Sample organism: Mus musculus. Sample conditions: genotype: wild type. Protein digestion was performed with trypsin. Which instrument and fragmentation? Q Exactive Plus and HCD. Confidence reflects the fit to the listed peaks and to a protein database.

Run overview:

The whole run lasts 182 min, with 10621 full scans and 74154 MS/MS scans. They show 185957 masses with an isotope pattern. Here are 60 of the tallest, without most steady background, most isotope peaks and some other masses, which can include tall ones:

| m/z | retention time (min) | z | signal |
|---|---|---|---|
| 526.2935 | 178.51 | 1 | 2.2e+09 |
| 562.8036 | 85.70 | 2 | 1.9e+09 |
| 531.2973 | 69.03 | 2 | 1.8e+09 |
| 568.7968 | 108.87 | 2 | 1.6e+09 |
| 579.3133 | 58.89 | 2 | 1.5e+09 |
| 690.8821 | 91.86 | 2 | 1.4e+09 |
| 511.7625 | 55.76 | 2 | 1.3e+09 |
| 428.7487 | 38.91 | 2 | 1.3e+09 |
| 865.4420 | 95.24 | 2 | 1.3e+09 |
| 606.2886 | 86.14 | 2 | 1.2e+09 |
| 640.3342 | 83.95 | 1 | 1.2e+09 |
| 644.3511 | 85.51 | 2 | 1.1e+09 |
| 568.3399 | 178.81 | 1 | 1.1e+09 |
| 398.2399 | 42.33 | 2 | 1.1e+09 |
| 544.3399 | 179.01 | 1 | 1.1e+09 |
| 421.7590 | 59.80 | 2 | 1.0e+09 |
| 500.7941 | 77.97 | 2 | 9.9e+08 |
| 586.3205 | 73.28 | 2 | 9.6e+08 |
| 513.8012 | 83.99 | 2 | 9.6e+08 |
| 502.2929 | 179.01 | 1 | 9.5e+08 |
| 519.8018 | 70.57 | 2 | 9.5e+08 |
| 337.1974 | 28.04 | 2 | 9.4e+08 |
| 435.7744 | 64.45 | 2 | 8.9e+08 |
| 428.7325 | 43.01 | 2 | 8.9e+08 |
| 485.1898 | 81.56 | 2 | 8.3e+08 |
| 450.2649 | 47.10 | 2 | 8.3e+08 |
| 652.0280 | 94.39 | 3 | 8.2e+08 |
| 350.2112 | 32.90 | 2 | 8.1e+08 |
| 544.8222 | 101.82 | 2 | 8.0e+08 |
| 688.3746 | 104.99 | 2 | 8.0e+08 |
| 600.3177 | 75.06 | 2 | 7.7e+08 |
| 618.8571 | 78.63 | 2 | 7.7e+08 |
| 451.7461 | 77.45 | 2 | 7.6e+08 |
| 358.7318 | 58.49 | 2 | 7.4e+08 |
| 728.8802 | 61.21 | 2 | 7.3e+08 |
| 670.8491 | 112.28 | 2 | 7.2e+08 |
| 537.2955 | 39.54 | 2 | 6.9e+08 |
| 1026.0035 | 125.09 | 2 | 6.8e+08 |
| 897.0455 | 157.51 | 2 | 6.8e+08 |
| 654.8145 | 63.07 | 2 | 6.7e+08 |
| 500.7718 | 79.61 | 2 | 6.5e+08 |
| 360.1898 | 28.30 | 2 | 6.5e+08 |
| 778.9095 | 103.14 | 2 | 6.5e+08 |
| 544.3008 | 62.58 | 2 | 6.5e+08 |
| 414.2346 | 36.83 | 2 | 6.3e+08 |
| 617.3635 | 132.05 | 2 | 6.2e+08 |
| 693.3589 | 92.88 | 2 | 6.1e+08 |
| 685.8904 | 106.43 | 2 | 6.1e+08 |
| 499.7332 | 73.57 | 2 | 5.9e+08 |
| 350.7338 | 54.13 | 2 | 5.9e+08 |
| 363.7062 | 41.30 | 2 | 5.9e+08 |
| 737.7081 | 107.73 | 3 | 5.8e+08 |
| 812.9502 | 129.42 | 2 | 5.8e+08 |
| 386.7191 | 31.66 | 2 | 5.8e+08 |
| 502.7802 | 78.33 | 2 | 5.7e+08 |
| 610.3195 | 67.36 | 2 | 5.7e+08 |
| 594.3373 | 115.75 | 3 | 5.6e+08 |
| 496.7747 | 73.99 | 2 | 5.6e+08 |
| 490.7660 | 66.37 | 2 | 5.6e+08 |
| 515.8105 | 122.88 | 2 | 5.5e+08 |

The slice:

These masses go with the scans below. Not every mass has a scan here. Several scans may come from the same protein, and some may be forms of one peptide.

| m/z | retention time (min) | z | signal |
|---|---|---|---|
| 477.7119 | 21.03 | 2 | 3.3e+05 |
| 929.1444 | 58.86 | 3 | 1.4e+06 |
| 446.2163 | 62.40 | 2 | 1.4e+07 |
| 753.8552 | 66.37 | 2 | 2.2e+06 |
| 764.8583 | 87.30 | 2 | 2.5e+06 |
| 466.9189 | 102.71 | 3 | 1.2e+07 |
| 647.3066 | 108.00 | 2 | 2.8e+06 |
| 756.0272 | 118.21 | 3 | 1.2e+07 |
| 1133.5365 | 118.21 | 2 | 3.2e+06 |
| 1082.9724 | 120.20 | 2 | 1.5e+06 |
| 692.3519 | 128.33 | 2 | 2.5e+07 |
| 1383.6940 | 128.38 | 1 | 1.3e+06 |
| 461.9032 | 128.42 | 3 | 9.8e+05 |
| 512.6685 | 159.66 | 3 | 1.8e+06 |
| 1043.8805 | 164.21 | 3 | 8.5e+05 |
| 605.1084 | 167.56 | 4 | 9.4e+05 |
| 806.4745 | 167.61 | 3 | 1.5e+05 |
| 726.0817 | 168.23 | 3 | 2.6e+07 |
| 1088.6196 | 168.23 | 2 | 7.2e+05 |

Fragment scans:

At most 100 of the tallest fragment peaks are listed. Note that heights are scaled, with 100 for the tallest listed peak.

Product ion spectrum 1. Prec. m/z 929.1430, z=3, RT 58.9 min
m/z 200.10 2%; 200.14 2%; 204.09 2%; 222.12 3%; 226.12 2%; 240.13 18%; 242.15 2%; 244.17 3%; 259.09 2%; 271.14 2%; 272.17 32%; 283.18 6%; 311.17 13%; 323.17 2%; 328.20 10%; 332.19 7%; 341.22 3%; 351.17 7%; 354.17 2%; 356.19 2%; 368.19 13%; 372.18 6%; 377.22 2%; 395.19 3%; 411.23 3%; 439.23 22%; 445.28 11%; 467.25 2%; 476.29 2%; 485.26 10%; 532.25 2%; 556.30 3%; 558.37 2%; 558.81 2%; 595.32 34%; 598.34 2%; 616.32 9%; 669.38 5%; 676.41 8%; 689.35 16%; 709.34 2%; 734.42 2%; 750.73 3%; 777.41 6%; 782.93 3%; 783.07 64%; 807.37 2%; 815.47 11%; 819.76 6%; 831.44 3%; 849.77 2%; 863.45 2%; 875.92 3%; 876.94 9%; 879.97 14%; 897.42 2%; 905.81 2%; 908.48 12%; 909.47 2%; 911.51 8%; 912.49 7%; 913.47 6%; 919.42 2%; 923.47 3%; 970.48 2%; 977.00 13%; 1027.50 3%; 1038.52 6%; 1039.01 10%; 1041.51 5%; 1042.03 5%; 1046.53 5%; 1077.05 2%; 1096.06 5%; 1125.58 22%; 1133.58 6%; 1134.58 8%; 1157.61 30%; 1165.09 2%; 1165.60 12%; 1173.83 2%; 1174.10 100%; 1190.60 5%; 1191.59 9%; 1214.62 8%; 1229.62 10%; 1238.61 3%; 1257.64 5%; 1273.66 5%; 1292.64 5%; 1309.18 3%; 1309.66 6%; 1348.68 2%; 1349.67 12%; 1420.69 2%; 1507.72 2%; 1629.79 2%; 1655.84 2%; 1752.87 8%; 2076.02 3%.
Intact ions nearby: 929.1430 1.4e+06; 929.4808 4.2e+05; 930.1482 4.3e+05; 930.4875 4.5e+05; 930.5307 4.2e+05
Annotation:
272.17 y2 +PR
595.32 y5 +PPE
1046.53 y10
1214.62 y12 +PA
831.44 y16²⁺
879.97 y17²⁺ +P
908.48 y18²⁺ +G
977.00 y19²⁺ +H
1077.05 y21²⁺ +AE
1125.58 y22²⁺ +P
1174.10 y23²⁺ +P
1273.66 y25²⁺ +AQ
1309.18 y26²⁺ +A
240.13 b3 +APA
311.17 b4 +A
439.23 b5 +Q
970.48 b10
1027.50 b11 +G
1096.06 b23²⁺
1257.64 b26²⁺ +PPE
354.17 y6-NH3²⁺
1165.09 y23-H2O²⁺
1165.60 y23-NH3²⁺
1229.62 y24-NH3²⁺
1348.68 y27-H2O²⁺
222.12 b3-H2O
777.41 b16-H2O²⁺
283.18 a4
411.23 a5
923.47 parent-NH3³⁺
200.10 int. AQ
226.12 int. QP
271.14 int. AAQ
323.17 int. QPP
368.19 int. PAAQ
395.19 int. PPAE
532.25 int. PPAEH
Possible identities: {"APAAQPPAEHGPPPPRPAPGPAEPPEPR": "99%"}
From: Isoform 7 of Regulating synaptic membrane exocytosis protein 1 (Rims1, Q99NE5-7) (or a close relative)

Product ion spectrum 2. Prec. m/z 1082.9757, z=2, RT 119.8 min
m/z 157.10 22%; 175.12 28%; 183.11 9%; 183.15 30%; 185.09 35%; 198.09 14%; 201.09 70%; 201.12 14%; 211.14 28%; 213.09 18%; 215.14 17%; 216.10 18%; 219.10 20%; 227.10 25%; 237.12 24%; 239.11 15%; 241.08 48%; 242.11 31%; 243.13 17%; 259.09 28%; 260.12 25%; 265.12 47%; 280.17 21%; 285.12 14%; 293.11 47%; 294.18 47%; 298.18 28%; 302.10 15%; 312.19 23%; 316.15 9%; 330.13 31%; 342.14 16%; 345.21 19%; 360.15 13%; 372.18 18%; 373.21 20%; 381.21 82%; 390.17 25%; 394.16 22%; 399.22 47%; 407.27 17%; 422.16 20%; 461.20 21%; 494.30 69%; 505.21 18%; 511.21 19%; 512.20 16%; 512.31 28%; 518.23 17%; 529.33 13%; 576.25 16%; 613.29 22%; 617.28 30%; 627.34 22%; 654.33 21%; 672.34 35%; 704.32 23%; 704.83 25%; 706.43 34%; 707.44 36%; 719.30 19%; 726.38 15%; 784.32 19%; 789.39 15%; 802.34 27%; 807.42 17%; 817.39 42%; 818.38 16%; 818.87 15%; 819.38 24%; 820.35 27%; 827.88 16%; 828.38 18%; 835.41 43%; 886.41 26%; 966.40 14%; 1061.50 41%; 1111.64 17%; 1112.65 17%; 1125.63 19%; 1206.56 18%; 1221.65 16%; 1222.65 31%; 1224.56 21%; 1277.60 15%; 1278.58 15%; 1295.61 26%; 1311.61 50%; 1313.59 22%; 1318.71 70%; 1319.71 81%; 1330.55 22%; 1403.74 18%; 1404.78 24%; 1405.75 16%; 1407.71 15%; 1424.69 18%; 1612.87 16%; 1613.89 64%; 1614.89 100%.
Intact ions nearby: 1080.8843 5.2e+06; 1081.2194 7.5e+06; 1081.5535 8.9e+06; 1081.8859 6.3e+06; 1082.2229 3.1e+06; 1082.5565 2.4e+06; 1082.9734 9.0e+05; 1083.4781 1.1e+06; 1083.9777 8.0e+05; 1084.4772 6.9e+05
Annotation:
219.10 y2 +EA
511.21 y4 +YE
1330.55 y12
185.09 b2 +SP
298.18 b3 +L
399.22 b4 +T
512.31 b5 +I
672.34 b6 +C(+57.02)
835.41 b7 +Y
1061.50 b9 +PE
1224.56 b10 +Y
1295.61 b11 +A
201.09 y2-H2O
330.13 y3-H2O
280.17 b3-H2O
381.21 b4-H2O
494.30 b5-H2O
654.33 b6-H2O
817.39 b7-H2O
1206.56 b10-H2O
1277.60 b11-H2O
157.10 a2
198.09 int. AGS-H2O
216.10 int. AGS
294.18 int. PLT-H2O
312.19 int. PLT
360.15 int. GSNT
390.17 int. YPE
394.16 int. TYE
422.16 int. YEE
461.20 int. PEYA
518.23 int. PEYAG
Possible identities: {"SPLTIC(+57.02)YPEYAGSNTYEEA": "99%"}
From: Guanine nucleotide-binding protein G(i) subunit alpha-1 (Gnai1, B2RSH2)

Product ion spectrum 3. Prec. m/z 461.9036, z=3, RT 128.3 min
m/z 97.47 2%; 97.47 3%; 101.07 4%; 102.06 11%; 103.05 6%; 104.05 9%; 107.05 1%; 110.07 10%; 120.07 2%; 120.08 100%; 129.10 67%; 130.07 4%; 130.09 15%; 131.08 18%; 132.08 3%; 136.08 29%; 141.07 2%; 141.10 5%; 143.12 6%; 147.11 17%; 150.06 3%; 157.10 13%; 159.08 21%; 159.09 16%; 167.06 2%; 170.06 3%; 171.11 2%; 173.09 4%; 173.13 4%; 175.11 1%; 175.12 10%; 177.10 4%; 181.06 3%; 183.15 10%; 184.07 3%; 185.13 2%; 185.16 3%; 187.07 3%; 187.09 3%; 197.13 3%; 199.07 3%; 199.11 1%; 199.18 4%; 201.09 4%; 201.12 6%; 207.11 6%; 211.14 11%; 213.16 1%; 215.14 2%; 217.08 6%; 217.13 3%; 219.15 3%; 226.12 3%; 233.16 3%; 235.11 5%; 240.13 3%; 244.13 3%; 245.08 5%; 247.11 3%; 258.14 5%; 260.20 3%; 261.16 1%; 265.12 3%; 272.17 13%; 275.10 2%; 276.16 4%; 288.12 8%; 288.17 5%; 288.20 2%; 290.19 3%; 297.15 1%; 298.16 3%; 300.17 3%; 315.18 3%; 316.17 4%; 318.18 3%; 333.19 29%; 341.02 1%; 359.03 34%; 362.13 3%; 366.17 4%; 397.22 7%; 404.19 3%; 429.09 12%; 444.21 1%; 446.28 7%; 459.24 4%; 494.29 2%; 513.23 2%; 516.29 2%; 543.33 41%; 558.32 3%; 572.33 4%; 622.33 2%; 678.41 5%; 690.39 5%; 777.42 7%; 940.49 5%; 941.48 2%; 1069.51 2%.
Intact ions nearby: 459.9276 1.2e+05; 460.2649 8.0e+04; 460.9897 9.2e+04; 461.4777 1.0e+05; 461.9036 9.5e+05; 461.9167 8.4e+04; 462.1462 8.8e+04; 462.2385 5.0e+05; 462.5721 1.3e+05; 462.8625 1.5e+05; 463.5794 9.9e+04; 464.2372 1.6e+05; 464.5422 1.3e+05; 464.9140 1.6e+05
Annotation:
147.11 y1 +K
333.19 y2 +W
446.28 y3 +L
543.33 y4 +P
272.17 y4²⁺
690.39 y5 +F
777.42 y6 +S
940.49 y7 +Y
157.10 b2 +GV
244.13 b3 +S
444.21 b5 +AE
130.09 y1-NH3
315.18 y2-H2O
316.17 y2-NH3
226.12 b3-H2O
297.15 b4-H2O
129.10 a2
131.08 int. SA-CO
141.07 int. SA-H2O
159.08 int. SA
173.09 int. AE-CO
183.15 int. PL-CO
201.09 int. AE
207.11 int. SF-CO
211.14 int. PL
235.11 int. SF
240.13 int. VSA-H2O
258.14 int. VSA
288.12 int. SAE
300.17 int. LW
397.22 int. PLW
102.06 immonium E
120.08 immonium F
136.08 immonium Y
159.09 immonium W
Possible identities: {"GVSAEYSFPLWK": "99%"}
From: Sorting and assembly machinery component 50 homolog (Samm50, Q8BGH2)

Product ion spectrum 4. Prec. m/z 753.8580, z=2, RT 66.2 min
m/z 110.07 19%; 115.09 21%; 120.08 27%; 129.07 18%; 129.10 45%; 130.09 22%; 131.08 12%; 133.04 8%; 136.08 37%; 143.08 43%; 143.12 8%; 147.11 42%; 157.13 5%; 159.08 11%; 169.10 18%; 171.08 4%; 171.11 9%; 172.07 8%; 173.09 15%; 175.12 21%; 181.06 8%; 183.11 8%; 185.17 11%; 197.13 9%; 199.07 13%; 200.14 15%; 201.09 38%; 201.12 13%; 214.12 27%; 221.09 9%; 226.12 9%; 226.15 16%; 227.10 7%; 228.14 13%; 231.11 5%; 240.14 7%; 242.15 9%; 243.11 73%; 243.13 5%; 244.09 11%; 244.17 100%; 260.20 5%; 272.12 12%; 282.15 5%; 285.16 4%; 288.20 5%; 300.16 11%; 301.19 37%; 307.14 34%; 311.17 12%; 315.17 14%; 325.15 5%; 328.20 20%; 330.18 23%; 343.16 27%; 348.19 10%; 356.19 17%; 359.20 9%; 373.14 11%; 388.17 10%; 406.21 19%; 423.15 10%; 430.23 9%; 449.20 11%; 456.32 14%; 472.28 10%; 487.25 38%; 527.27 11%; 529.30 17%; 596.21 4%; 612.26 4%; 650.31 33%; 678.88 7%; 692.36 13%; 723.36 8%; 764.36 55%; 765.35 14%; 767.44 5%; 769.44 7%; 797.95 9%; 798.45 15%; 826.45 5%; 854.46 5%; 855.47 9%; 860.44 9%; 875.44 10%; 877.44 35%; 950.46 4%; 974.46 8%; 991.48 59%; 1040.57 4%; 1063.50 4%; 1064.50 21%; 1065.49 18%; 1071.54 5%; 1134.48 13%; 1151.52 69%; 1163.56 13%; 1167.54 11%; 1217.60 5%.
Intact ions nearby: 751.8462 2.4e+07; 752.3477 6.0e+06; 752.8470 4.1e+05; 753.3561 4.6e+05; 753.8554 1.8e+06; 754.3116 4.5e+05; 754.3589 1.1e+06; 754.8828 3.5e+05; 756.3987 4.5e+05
Annotation:
147.11 y1 +K
244.17 y2 +P
301.19 y3 +G
430.23 y4 +E
487.25 y5 +G
650.31 y6 +Y
764.36 y7 +N
877.44 y8 +L
991.48 y9 +N
1151.52 y10 +C(+57.02)
129.07 b2 +AG
243.11 b3 +N
356.19 b4 +L
129.10 y1-H2O
130.09 y1-NH3
226.15 y2-H2O
974.46 y9-NH3
1134.48 y10-NH3
612.26 b6-H2O
328.20 a4
244.09 int. GEG
285.16 int. GNL
388.17 int. NLC(+57.02)
133.04 immonium C(cam)
136.08 immonium Y
Possible identities: {"AGNLC(+57.02)NLNYGEGPK": "99%"}
From: Sorting and assembly machinery component 50 homolog (Samm50, Q8BGH2)

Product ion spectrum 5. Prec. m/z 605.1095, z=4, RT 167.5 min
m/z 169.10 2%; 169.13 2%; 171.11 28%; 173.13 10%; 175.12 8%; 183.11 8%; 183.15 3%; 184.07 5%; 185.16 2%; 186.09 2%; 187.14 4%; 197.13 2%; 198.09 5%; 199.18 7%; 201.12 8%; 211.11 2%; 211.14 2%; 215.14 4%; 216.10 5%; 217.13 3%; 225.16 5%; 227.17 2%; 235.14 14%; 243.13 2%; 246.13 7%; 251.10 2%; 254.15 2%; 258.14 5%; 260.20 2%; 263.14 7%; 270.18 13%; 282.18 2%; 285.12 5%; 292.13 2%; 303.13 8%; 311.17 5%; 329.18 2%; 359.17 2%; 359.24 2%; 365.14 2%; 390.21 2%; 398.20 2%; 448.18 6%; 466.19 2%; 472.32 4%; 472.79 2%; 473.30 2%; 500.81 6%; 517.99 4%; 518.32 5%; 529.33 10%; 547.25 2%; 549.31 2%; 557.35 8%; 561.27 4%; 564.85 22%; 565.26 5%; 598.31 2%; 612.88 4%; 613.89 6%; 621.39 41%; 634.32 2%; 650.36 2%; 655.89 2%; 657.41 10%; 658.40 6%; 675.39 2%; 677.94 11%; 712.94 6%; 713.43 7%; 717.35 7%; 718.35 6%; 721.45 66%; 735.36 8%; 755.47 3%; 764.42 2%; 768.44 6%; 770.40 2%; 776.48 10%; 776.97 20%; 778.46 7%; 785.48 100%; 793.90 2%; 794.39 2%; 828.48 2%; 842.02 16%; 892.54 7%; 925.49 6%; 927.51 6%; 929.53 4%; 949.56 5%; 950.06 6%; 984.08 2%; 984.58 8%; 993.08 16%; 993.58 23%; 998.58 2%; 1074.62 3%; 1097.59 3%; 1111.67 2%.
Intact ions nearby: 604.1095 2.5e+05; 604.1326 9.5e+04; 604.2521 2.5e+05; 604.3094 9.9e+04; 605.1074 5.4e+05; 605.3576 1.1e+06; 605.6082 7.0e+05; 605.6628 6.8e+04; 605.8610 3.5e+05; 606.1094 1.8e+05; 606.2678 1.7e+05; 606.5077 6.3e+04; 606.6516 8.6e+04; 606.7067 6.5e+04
Annotation:
260.20 y2 +LK
675.39 y6
472.79 y8²⁺ +IR
529.33 y9²⁺ +I
564.85 y10²⁺ +A
621.39 y11²⁺ +I
677.94 y12²⁺ +I
721.45 y13²⁺ +S
785.48 y14²⁺ +Q
842.02 y15²⁺ +I
892.54 y16²⁺ +T
949.56 y17²⁺ +N
993.08 y18²⁺ +S
1074.62 y19²⁺ +Y
171.11 b2 +AV
270.18 b3 +V
634.32 b6 +YSN
735.36 b7 +T
1111.67 y10-NH3
612.88 y11-NH3²⁺
712.94 y13-NH3²⁺
776.48 y14-H2O²⁺
776.97 y14-NH3²⁺
984.08 y18-H2O²⁺
984.58 y18-NH3²⁺
717.35 b7-H2O
718.35 b7-NH3
173.13 int. SI-CO
183.11 int. SI-H2O
187.14 int. TI-CO
197.13 int. TI-H2O
198.09 int. NT-H2O
199.18 int. II-CO
201.12 int. SI
215.14 int. TI
216.10 int. NT
227.17 int. II
235.14 int. VY-CO
251.10 int. YS
263.14 int. VY
285.12 int. SNT-H2O
303.13 int. SNT
311.17 int. NTI-H2O
329.18 int. NTI
365.14 int. YSN
466.19 int. YSNT
713.43 y13-NH3²⁺ isotope
950.06 y17²⁺ isotope
993.58 y18²⁺ isotope
Possible identities: {"AVVYSNTIQSIIAIIRAMGRLK": "99%"}
From: Guanine nucleotide-binding protein G(i) subunit alpha-1 (Gnai1, B2RSH2)

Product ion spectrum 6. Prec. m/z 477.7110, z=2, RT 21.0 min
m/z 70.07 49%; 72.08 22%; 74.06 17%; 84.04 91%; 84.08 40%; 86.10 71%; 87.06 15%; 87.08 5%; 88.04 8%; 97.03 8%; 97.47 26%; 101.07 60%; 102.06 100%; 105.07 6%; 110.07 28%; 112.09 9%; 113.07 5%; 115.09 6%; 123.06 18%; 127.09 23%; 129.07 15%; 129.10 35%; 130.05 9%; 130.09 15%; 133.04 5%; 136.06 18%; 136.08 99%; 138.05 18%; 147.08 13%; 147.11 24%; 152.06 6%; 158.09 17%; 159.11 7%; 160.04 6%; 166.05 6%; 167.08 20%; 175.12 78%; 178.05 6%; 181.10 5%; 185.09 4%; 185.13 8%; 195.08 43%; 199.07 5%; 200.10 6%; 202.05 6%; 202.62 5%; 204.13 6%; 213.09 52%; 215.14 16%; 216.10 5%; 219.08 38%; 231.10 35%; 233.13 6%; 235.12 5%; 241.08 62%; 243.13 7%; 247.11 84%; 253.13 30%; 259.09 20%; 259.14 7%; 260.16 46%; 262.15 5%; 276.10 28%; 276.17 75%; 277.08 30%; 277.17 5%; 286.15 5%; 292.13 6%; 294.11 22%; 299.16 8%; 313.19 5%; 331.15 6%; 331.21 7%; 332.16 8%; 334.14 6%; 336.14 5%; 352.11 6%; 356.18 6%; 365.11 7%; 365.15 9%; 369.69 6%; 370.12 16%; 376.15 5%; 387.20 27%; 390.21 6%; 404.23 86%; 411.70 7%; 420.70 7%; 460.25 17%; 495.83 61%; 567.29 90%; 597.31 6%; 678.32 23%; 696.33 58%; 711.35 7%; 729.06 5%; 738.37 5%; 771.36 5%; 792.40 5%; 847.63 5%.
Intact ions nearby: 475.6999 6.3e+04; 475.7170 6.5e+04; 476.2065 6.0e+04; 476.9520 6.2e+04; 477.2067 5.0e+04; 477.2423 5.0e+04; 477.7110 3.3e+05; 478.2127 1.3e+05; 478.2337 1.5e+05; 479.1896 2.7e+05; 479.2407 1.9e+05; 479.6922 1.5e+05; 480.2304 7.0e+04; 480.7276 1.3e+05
Annotation:
175.12 y1 +R
276.17 y2 +T
404.23 y3 +Q
567.29 y4 +Y
696.33 y5 +E
259.09 b2 +EE
158.09 y1-NH3
259.14 y2-NH3
387.20 y3-NH3
678.32 y5-H2O
241.08 b2-H2O
370.12 b3-H2O
102.06 a1
231.10 a2
74.06 immonium T
84.04 immonium E-H2O
101.07 immonium Q
112.09 immonium R-NH3
136.08 immonium Y
Possible identities: {"EEEYQTR": "99%"}
From: Isoform 7 of Regulating synaptic membrane exocytosis protein 1 (Rims1, Q99NE5-7) (or a close relative)
Likely also present: IENHEGVR/2 at m/z 477.24, with b2 243.13, y3 331.21, y4 460.25, y5 597.31, y6 711.35

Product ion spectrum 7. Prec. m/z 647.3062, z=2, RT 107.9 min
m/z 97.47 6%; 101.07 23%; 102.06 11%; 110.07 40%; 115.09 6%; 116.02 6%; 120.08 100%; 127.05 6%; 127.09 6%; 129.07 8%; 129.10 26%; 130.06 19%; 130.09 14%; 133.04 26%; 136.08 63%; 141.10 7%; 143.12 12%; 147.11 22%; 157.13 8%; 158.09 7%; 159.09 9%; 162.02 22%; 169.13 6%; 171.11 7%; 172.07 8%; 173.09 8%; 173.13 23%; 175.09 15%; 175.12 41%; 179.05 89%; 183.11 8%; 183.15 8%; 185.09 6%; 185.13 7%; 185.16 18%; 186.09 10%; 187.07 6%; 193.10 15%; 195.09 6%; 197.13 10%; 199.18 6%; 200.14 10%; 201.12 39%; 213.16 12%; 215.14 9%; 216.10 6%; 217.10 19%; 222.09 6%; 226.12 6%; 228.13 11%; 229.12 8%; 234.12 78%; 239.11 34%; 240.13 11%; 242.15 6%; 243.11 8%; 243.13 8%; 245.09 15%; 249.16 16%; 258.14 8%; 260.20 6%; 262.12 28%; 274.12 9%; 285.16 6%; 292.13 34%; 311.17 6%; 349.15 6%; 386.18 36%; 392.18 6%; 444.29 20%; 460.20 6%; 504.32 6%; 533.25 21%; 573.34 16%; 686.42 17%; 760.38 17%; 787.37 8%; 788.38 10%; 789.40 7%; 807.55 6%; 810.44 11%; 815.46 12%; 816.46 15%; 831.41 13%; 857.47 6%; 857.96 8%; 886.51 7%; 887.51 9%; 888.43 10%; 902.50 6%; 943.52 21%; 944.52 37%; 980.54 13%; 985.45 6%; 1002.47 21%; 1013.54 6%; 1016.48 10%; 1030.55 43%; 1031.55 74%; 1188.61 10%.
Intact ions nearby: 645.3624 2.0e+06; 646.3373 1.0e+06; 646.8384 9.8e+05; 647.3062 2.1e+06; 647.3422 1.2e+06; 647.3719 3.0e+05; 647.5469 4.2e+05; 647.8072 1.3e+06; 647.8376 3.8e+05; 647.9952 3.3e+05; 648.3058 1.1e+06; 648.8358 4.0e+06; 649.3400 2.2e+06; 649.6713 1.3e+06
Annotation:
179.05 y1 +C(+57.02)
292.13 y2 +L
239.11 b2 +TH
386.18 b3 +F
533.25 b4 +F
760.38 b6 +LN
831.41 b7 +A
888.43 b8 +G
1002.47 b9 +N
274.12 y2-H2O
985.45 b9-NH3
243.11 int. NAG
110.07 immonium H
120.08 immonium F
133.04 immonium C(cam)
Possible identities: {"THFFLNAGNLC(+57.02)": "99%"}
From: Sorting and assembly machinery component 50 homolog (Samm50, Q8BGH2)

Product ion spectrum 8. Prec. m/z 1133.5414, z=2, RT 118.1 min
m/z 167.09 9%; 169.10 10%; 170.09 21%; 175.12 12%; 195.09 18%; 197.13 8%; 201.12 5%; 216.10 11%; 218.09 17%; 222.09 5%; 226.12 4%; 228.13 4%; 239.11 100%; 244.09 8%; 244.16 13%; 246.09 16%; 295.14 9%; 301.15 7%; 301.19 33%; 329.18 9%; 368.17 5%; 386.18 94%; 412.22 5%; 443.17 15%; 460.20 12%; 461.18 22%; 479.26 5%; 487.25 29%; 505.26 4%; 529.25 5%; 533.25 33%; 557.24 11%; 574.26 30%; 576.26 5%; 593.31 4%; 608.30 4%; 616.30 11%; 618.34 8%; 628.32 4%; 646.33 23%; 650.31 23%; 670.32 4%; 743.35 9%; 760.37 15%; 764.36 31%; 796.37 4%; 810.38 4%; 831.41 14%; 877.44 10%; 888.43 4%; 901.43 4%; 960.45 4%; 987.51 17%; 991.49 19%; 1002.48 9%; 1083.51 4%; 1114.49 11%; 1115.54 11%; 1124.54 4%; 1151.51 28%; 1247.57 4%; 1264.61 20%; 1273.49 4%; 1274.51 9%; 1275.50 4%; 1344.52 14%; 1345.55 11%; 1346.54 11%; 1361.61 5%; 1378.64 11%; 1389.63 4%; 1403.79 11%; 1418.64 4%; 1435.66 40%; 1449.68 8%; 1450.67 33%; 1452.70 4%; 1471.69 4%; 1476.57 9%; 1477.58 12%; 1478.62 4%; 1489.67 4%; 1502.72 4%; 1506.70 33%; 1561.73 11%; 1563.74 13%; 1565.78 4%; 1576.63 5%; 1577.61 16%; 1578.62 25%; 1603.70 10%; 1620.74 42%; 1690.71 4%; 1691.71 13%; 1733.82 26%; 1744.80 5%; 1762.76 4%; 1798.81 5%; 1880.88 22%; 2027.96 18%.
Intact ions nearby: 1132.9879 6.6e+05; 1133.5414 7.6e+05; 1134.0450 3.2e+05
Compared with scan 4, this peptide measures about 759.37 Da heavier. Recurring here: that scan's y2, y3, y5, y6, y7, y8, y9 and y10. Moved by the same mass: that scan's b2 to 888.43 (b8 here), b3 to 1002.48 (b9 here).
Annotation:
244.16 y2 +PK
301.19 y3 +G
487.25 y5 +GE
650.31 y6 +Y
764.36 y7 +N
877.44 y8 +L
991.49 y9 +N
1151.51 y10 +C(+57.02)
576.26 y10²⁺
1264.61 y11 +L
1378.64 y12 +N
1435.66 y13 +G
1506.70 y14 +A
1620.74 y15 +N
1733.82 y16 +L
1880.88 y17 +F
2027.96 y18 +F
239.11 b2 +TH
386.18 b3 +F
533.25 b4 +F
646.33 b5 +L
760.37 b6 +N
831.41 b7 +A
888.43 b8 +G
1002.48 b9 +N
1389.63 b12 +LC(+57.02)N
1502.72 b13 +L
412.22 y4-H2O
1247.57 y11-NH3
1361.61 y12-NH3
1418.64 y13-NH3
1489.67 y14-NH3
1603.70 y15-NH3
368.17 b3-H2O
628.32 b5-H2O
743.35 b6-NH3
505.26 a4
1124.54 parent-H2O²⁺
228.13 int. LN
244.09 int. GEG
295.14 int. FF
Possible identities: {"THFFLNAGNLC(+57.02)NLNYGEGPK": "99%"}
From: Sorting and assembly machinery component 50 homolog (Samm50, Q8BGH2)

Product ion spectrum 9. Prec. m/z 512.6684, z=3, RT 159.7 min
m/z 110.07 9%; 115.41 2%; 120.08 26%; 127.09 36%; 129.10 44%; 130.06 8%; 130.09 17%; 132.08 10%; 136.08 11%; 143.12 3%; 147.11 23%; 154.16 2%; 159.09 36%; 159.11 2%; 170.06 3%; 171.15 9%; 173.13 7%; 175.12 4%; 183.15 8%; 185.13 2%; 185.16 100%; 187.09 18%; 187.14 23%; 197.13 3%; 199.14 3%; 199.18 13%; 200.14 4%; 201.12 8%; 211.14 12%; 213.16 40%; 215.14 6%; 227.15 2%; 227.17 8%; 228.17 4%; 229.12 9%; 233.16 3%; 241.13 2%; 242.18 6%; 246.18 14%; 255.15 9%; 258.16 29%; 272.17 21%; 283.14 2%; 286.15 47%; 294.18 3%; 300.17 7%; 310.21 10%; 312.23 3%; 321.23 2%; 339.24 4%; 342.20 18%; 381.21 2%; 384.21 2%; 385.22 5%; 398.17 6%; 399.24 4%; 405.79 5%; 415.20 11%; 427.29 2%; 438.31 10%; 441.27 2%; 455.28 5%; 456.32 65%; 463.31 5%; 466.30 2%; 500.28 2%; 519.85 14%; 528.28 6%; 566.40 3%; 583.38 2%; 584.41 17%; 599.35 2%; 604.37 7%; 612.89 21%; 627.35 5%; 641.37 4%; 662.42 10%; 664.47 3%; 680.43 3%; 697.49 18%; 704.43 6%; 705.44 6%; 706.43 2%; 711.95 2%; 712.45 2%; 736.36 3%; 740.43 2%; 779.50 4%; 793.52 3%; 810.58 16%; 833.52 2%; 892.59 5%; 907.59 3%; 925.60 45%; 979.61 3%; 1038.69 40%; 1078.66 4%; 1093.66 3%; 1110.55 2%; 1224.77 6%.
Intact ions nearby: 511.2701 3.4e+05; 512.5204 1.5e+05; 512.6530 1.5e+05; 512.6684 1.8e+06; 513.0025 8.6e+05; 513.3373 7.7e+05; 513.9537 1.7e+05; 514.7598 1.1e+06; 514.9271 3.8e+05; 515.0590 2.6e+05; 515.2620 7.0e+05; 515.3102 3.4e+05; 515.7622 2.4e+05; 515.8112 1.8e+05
Annotation:
147.11 y1 +K
246.18 y2 +V
456.32 y4 +PI
584.41 y5 +K
697.49 y6 +L
810.58 y7 +L
405.79 y7²⁺
925.60 y8 +D
463.31 y8²⁺
1038.69 y9 +L
519.85 y9²⁺
1224.77 y10 +W
612.89 y10²⁺
662.42 y11²⁺ +V
213.16 b2 +IV
312.23 b3 +V
129.10 y1-H2O
130.09 y1-NH3
228.17 y2-H2O
438.31 y4-H2O
907.59 y8-H2O
604.37 y10-NH3²⁺
185.16 a2
171.15 int. VV-CO
183.15 int. PI-CO
199.14 int. VV
199.18 int. LL-CO
201.12 int. LD-CO
211.14 int. PI
227.17 int. LL
229.12 int. LD
242.18 int. LK
258.16 int. VW-CO
272.17 int. WL-CO
286.15 int. VW
300.17 int. WL
310.21 int. PIV
339.24 int. LKP
342.20 int. LDL
385.22 int. VVW
399.24 int. VWL
415.20 int. WLD
455.28 int. LDLL
528.28 int. WLDL
159.09 immonium W
Possible identities: {"IVVWLDLLKPIVK": "99%"}
From: FERM, ARHGEF and pleckstrin domain-containing protein 1 (Farp1, F8VPU2)

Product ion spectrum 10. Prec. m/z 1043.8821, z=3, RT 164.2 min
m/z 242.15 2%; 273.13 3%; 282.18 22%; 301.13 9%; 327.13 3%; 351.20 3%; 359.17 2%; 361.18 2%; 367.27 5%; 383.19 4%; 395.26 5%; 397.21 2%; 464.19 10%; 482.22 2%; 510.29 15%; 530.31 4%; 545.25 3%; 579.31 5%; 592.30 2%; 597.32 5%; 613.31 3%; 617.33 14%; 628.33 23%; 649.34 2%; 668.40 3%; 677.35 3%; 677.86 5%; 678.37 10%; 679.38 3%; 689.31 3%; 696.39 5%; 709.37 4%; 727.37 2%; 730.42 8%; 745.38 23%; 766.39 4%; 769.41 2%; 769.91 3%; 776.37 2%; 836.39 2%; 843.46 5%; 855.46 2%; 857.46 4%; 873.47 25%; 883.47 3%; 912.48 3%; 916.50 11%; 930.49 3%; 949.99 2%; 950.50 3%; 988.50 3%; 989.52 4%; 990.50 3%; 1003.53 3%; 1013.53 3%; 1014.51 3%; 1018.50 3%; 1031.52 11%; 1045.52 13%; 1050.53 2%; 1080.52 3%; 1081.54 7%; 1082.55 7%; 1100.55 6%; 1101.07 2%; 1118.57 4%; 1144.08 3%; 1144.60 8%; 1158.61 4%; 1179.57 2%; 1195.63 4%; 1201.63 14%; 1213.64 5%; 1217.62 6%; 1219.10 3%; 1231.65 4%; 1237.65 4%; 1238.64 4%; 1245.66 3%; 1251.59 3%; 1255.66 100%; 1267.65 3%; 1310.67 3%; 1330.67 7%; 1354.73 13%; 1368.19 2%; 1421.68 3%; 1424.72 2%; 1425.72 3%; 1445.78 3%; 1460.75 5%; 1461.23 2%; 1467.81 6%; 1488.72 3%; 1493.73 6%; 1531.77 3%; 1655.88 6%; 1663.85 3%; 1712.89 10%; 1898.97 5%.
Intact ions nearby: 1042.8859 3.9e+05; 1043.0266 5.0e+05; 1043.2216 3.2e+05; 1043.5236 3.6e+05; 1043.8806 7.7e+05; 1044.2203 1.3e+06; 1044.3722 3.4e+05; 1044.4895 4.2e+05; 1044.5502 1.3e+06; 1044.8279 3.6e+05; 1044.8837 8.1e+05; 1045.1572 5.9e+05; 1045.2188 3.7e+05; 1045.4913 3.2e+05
Annotation:
361.18 y3 +ADR
745.38 y7
873.47 y8 +K
988.50 y9 +D
1045.52 y10 +G
1158.61 y11 +I
1255.66 y12 +P
628.33 y12²⁺
1354.73 y13 +V
677.86 y13²⁺
1467.81 y14 +L
1655.88 y16 +GM
1712.89 y17 +G
1898.97 y18 +W
949.99 y18²⁺
1144.08 y22²⁺
1217.62 y23²⁺ +F
1310.67 y25²⁺ +SV
1368.19 y26²⁺ +D
1424.72 y27²⁺ +L
282.18 b3 +PLA
395.26 b4 +L
510.29 b5 +D
597.32 b6 +S
696.39 b7 +V
843.46 b8 +F
930.49 b9 +S
1031.52 b10 +T
1118.57 b11 +S
1231.65 b12 +L
1531.77 b15 +WGG
727.37 y7-H2O
855.46 y8-H2O
1237.65 y12-H2O
1238.64 y12-NH3
579.31 b6-H2O
678.37 b7-H2O
912.48 b9-H2O
1013.53 b10-H2O
1213.64 b12-H2O
367.27 a4
301.13 int. WGG
359.17 int. GGML
383.19 int. PIGD
950.50 y18²⁺ isotope
Possible identities: {"PLALDSVFSTSLWGGMLVPIGDKPSSIADR": "99%"}
From: Sorting and assembly machinery component 50 homolog (Samm50, Q8BGH2)

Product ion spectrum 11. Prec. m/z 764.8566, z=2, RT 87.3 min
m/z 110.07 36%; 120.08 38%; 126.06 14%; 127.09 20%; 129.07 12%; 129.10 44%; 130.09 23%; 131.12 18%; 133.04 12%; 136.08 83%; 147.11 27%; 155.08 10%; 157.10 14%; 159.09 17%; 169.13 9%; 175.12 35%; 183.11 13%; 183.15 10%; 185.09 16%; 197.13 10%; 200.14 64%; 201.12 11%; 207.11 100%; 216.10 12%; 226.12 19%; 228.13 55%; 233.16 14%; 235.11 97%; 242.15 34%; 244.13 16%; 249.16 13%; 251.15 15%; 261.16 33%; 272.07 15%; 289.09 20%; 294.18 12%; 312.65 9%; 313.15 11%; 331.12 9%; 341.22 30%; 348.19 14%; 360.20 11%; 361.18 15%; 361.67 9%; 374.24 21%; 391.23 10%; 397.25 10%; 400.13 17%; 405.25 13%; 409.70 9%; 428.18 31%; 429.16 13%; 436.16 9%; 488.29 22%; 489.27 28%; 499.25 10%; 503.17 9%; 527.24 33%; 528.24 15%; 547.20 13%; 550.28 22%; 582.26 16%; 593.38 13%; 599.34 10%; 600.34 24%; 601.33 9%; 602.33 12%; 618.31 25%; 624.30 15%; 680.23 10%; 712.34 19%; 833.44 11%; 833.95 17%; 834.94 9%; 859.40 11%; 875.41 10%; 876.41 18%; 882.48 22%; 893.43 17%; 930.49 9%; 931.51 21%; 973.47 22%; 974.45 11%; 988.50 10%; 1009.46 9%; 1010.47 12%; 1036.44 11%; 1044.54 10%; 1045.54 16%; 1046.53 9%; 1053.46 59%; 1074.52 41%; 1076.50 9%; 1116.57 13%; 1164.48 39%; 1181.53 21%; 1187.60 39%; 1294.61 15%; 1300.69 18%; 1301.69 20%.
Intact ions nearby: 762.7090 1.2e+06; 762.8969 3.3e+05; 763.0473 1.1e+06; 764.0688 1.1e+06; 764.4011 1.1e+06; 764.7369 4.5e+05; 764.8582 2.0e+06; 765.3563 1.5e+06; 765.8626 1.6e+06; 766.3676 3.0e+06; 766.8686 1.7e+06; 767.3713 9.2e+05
Annotation:
147.11 y1 +K
261.16 y2 +N
374.24 y3 +L
489.27 y4 +D
618.31 y5 +E
893.43 y7 +QF
1053.46 y8 +C(+57.02)
1181.53 y9 +Q
1294.61 y10 +I
235.11 b2 +AY
348.19 b3 +I
129.10 y1-H2O
130.09 y1-NH3
244.13 y2-NH3
876.41 y7-NH3
1036.44 y8-NH3
582.26 y9-H2O²⁺
207.11 a2
120.08 immonium F
133.04 immonium C(cam)
136.08 immonium Y
Possible identities: {"AYIQC(+57.02)QFEDLNK": "99%"}
From: Guanine nucleotide-binding protein G(i) subunit alpha-1 (Gnai1, B2RSH2)

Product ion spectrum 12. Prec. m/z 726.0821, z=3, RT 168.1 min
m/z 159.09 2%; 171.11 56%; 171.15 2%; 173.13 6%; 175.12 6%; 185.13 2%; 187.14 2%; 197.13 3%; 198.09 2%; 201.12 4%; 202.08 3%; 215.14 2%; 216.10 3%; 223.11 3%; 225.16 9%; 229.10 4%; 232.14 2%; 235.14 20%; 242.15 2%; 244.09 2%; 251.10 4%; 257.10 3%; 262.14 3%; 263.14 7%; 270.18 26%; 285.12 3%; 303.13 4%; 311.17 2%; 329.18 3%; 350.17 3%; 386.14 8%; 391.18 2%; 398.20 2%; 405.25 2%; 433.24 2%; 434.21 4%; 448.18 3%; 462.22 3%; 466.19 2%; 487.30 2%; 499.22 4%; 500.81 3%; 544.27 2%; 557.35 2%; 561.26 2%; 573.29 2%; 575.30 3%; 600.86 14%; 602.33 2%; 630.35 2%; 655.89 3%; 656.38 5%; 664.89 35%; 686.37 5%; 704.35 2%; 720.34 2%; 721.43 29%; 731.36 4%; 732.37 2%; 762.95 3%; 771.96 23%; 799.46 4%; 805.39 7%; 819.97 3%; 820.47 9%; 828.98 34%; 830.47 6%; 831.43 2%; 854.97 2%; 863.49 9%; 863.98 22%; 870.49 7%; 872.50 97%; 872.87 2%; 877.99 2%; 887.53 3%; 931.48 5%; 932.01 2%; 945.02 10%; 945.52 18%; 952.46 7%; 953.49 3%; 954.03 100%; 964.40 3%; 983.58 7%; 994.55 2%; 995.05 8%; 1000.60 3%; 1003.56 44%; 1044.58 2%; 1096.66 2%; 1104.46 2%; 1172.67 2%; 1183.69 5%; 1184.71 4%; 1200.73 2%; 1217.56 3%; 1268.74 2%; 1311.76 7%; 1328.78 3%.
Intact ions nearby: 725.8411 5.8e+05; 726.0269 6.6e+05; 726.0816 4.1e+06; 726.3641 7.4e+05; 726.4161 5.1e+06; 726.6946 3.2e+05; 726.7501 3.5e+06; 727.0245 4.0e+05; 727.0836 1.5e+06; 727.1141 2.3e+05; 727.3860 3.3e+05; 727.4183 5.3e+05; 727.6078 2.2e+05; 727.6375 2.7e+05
Compared with scan 5, the neutral mass is about 241.18 Da lighter. Recurring here: scan 5's b2 and b3. Moved by the same mass, divided by the ion's charge: scan 5's y6 to 434.21 (y4 here), y11²⁺ to 500.81 (y9²⁺ here), y12²⁺ to 557.35 (y10²⁺ here), y13²⁺ to 600.86 (y11²⁺ here), y14²⁺ to 664.89 (y12²⁺ here).
Annotation:
175.12 y1 +R
232.14 y2 +G
434.21 y4 +AM
1000.60 y9
500.81 y9²⁺
557.35 y10²⁺ +I
1200.73 y11 +S
600.86 y11²⁺
1328.78 y12 +Q
664.89 y12²⁺
721.43 y13²⁺ +I
771.96 y14²⁺ +T
828.98 y15²⁺ +N
872.50 y16²⁺ +S
954.03 y17²⁺ +Y
1003.56 y18²⁺ +V
171.11 b2 +AV
270.18 b3 +V
433.24 b4 +Y
573.29 y5-NH3
686.37 y6-NH3
799.46 y7-NH3
870.49 y8-NH3
983.58 y9-NH3
1096.66 y10-NH3
1183.69 y11-NH3
1311.76 y12-NH3
655.89 y12-H2O²⁺
656.38 y12-NH3²⁺
762.95 y14-H2O²⁺
819.97 y15-H2O²⁺
820.47 y15-NH3²⁺
863.98 y16-NH3²⁺
945.02 y17-H2O²⁺
945.52 y17-NH3²⁺
994.55 y18-H2O²⁺
995.05 y18-NH3²⁺
1044.58 y19-NH3²⁺
863.49 b16-NH3²⁺
405.25 a4
173.13 int. SI-CO
185.13 int. IA
187.14 int. TI-CO
197.13 int. TI-H2O
198.09 int. NT-H2O
201.12 int. SI
202.08 int. SN
215.14 int. TI
216.10 int. NT
223.11 int. YS-CO
235.14 int. VY-CO
242.15 int. IQ
251.10 int. YS
263.14 int. VY
285.12 int. SNT-H2O
303.13 int. SNT
311.17 int. NTI-H2O
329.18 int. NTI
350.17 int. VYS
466.19 int. YSNT
Possible identities: {"AVVYSNTIQSIIAIIRAMGR": "99%"}
From: Guanine nucleotide-binding protein G(i) subunit alpha-1 (Gnai1, B2RSH2)

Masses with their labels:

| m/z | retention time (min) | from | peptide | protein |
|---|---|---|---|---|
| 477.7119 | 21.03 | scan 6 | EEEYQTR | Rims1 (or a close relative) |
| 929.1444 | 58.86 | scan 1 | APAAQPPAEHGPPPPRPAPGPAEPPEPR | Rims1 (or a close relative) |
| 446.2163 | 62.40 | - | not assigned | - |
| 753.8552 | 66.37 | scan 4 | AGNLC(+57.02)NLNYGEGPK | Samm50 |
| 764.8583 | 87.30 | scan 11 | AYIQC(+57.02)QFEDLNK | Gnai1 |
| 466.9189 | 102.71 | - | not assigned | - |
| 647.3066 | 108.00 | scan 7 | THFFLNAGNLC(+57.02) | Samm50 |
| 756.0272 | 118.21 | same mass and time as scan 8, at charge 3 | THFFLNAGNLC(+57.02)NLNYGEGPK | Samm50 |
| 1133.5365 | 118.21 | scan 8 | THFFLNAGNLC(+57.02)NLNYGEGPK | Samm50 |
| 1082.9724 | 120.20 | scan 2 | SPLTIC(+57.02)YPEYAGSNTYEEA | Gnai1 |
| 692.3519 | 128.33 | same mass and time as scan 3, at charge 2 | GVSAEYSFPLWK | Samm50 |
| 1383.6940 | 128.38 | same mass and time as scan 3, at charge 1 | GVSAEYSFPLWK | Samm50 |
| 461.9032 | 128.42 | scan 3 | GVSAEYSFPLWK | Samm50 |
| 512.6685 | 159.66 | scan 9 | IVVWLDLLKPIVK | Farp1 |
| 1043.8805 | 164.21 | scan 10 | PLALDSVFSTSLWGGMLVPIGDKPSSIADR | Samm50 |
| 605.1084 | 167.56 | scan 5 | AVVYSNTIQSIIAIIRAMGRLK | Gnai1 |
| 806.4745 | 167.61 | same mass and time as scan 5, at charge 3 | AVVYSNTIQSIIAIIRAMGRLK | Gnai1 |
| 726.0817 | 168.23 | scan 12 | AVVYSNTIQSIIAIIRAMGR | Gnai1 |
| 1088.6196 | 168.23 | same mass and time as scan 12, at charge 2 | AVVYSNTIQSIIAIIRAMGR | Gnai1 |

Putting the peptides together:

- Scans 1 and 6: 2 peptides of Isoform 7 of Regulating synaptic membrane exocytosis protein 1 (Rims1, Q99NE5-7). These scans cover residues 370-376 and 452-479 of its 1184 residues. Each could also come from a close relative.
- Scans 2, 5, 11 and 12: 4 peptides of Guanine nucleotide-binding protein G(i) subunit alpha-1 (Gnai1, B2RSH2). These scans cover residues 71-92, 281-299 and 301-312 of its 354 residues.
- Scans 3, 4, 7, 8 and 10: 5 peptides of Sorting and assembly machinery component 50 homolog (Samm50, Q8BGH2). These scans cover residues 210-221, 307-336 and 393-412 of its 469 residues.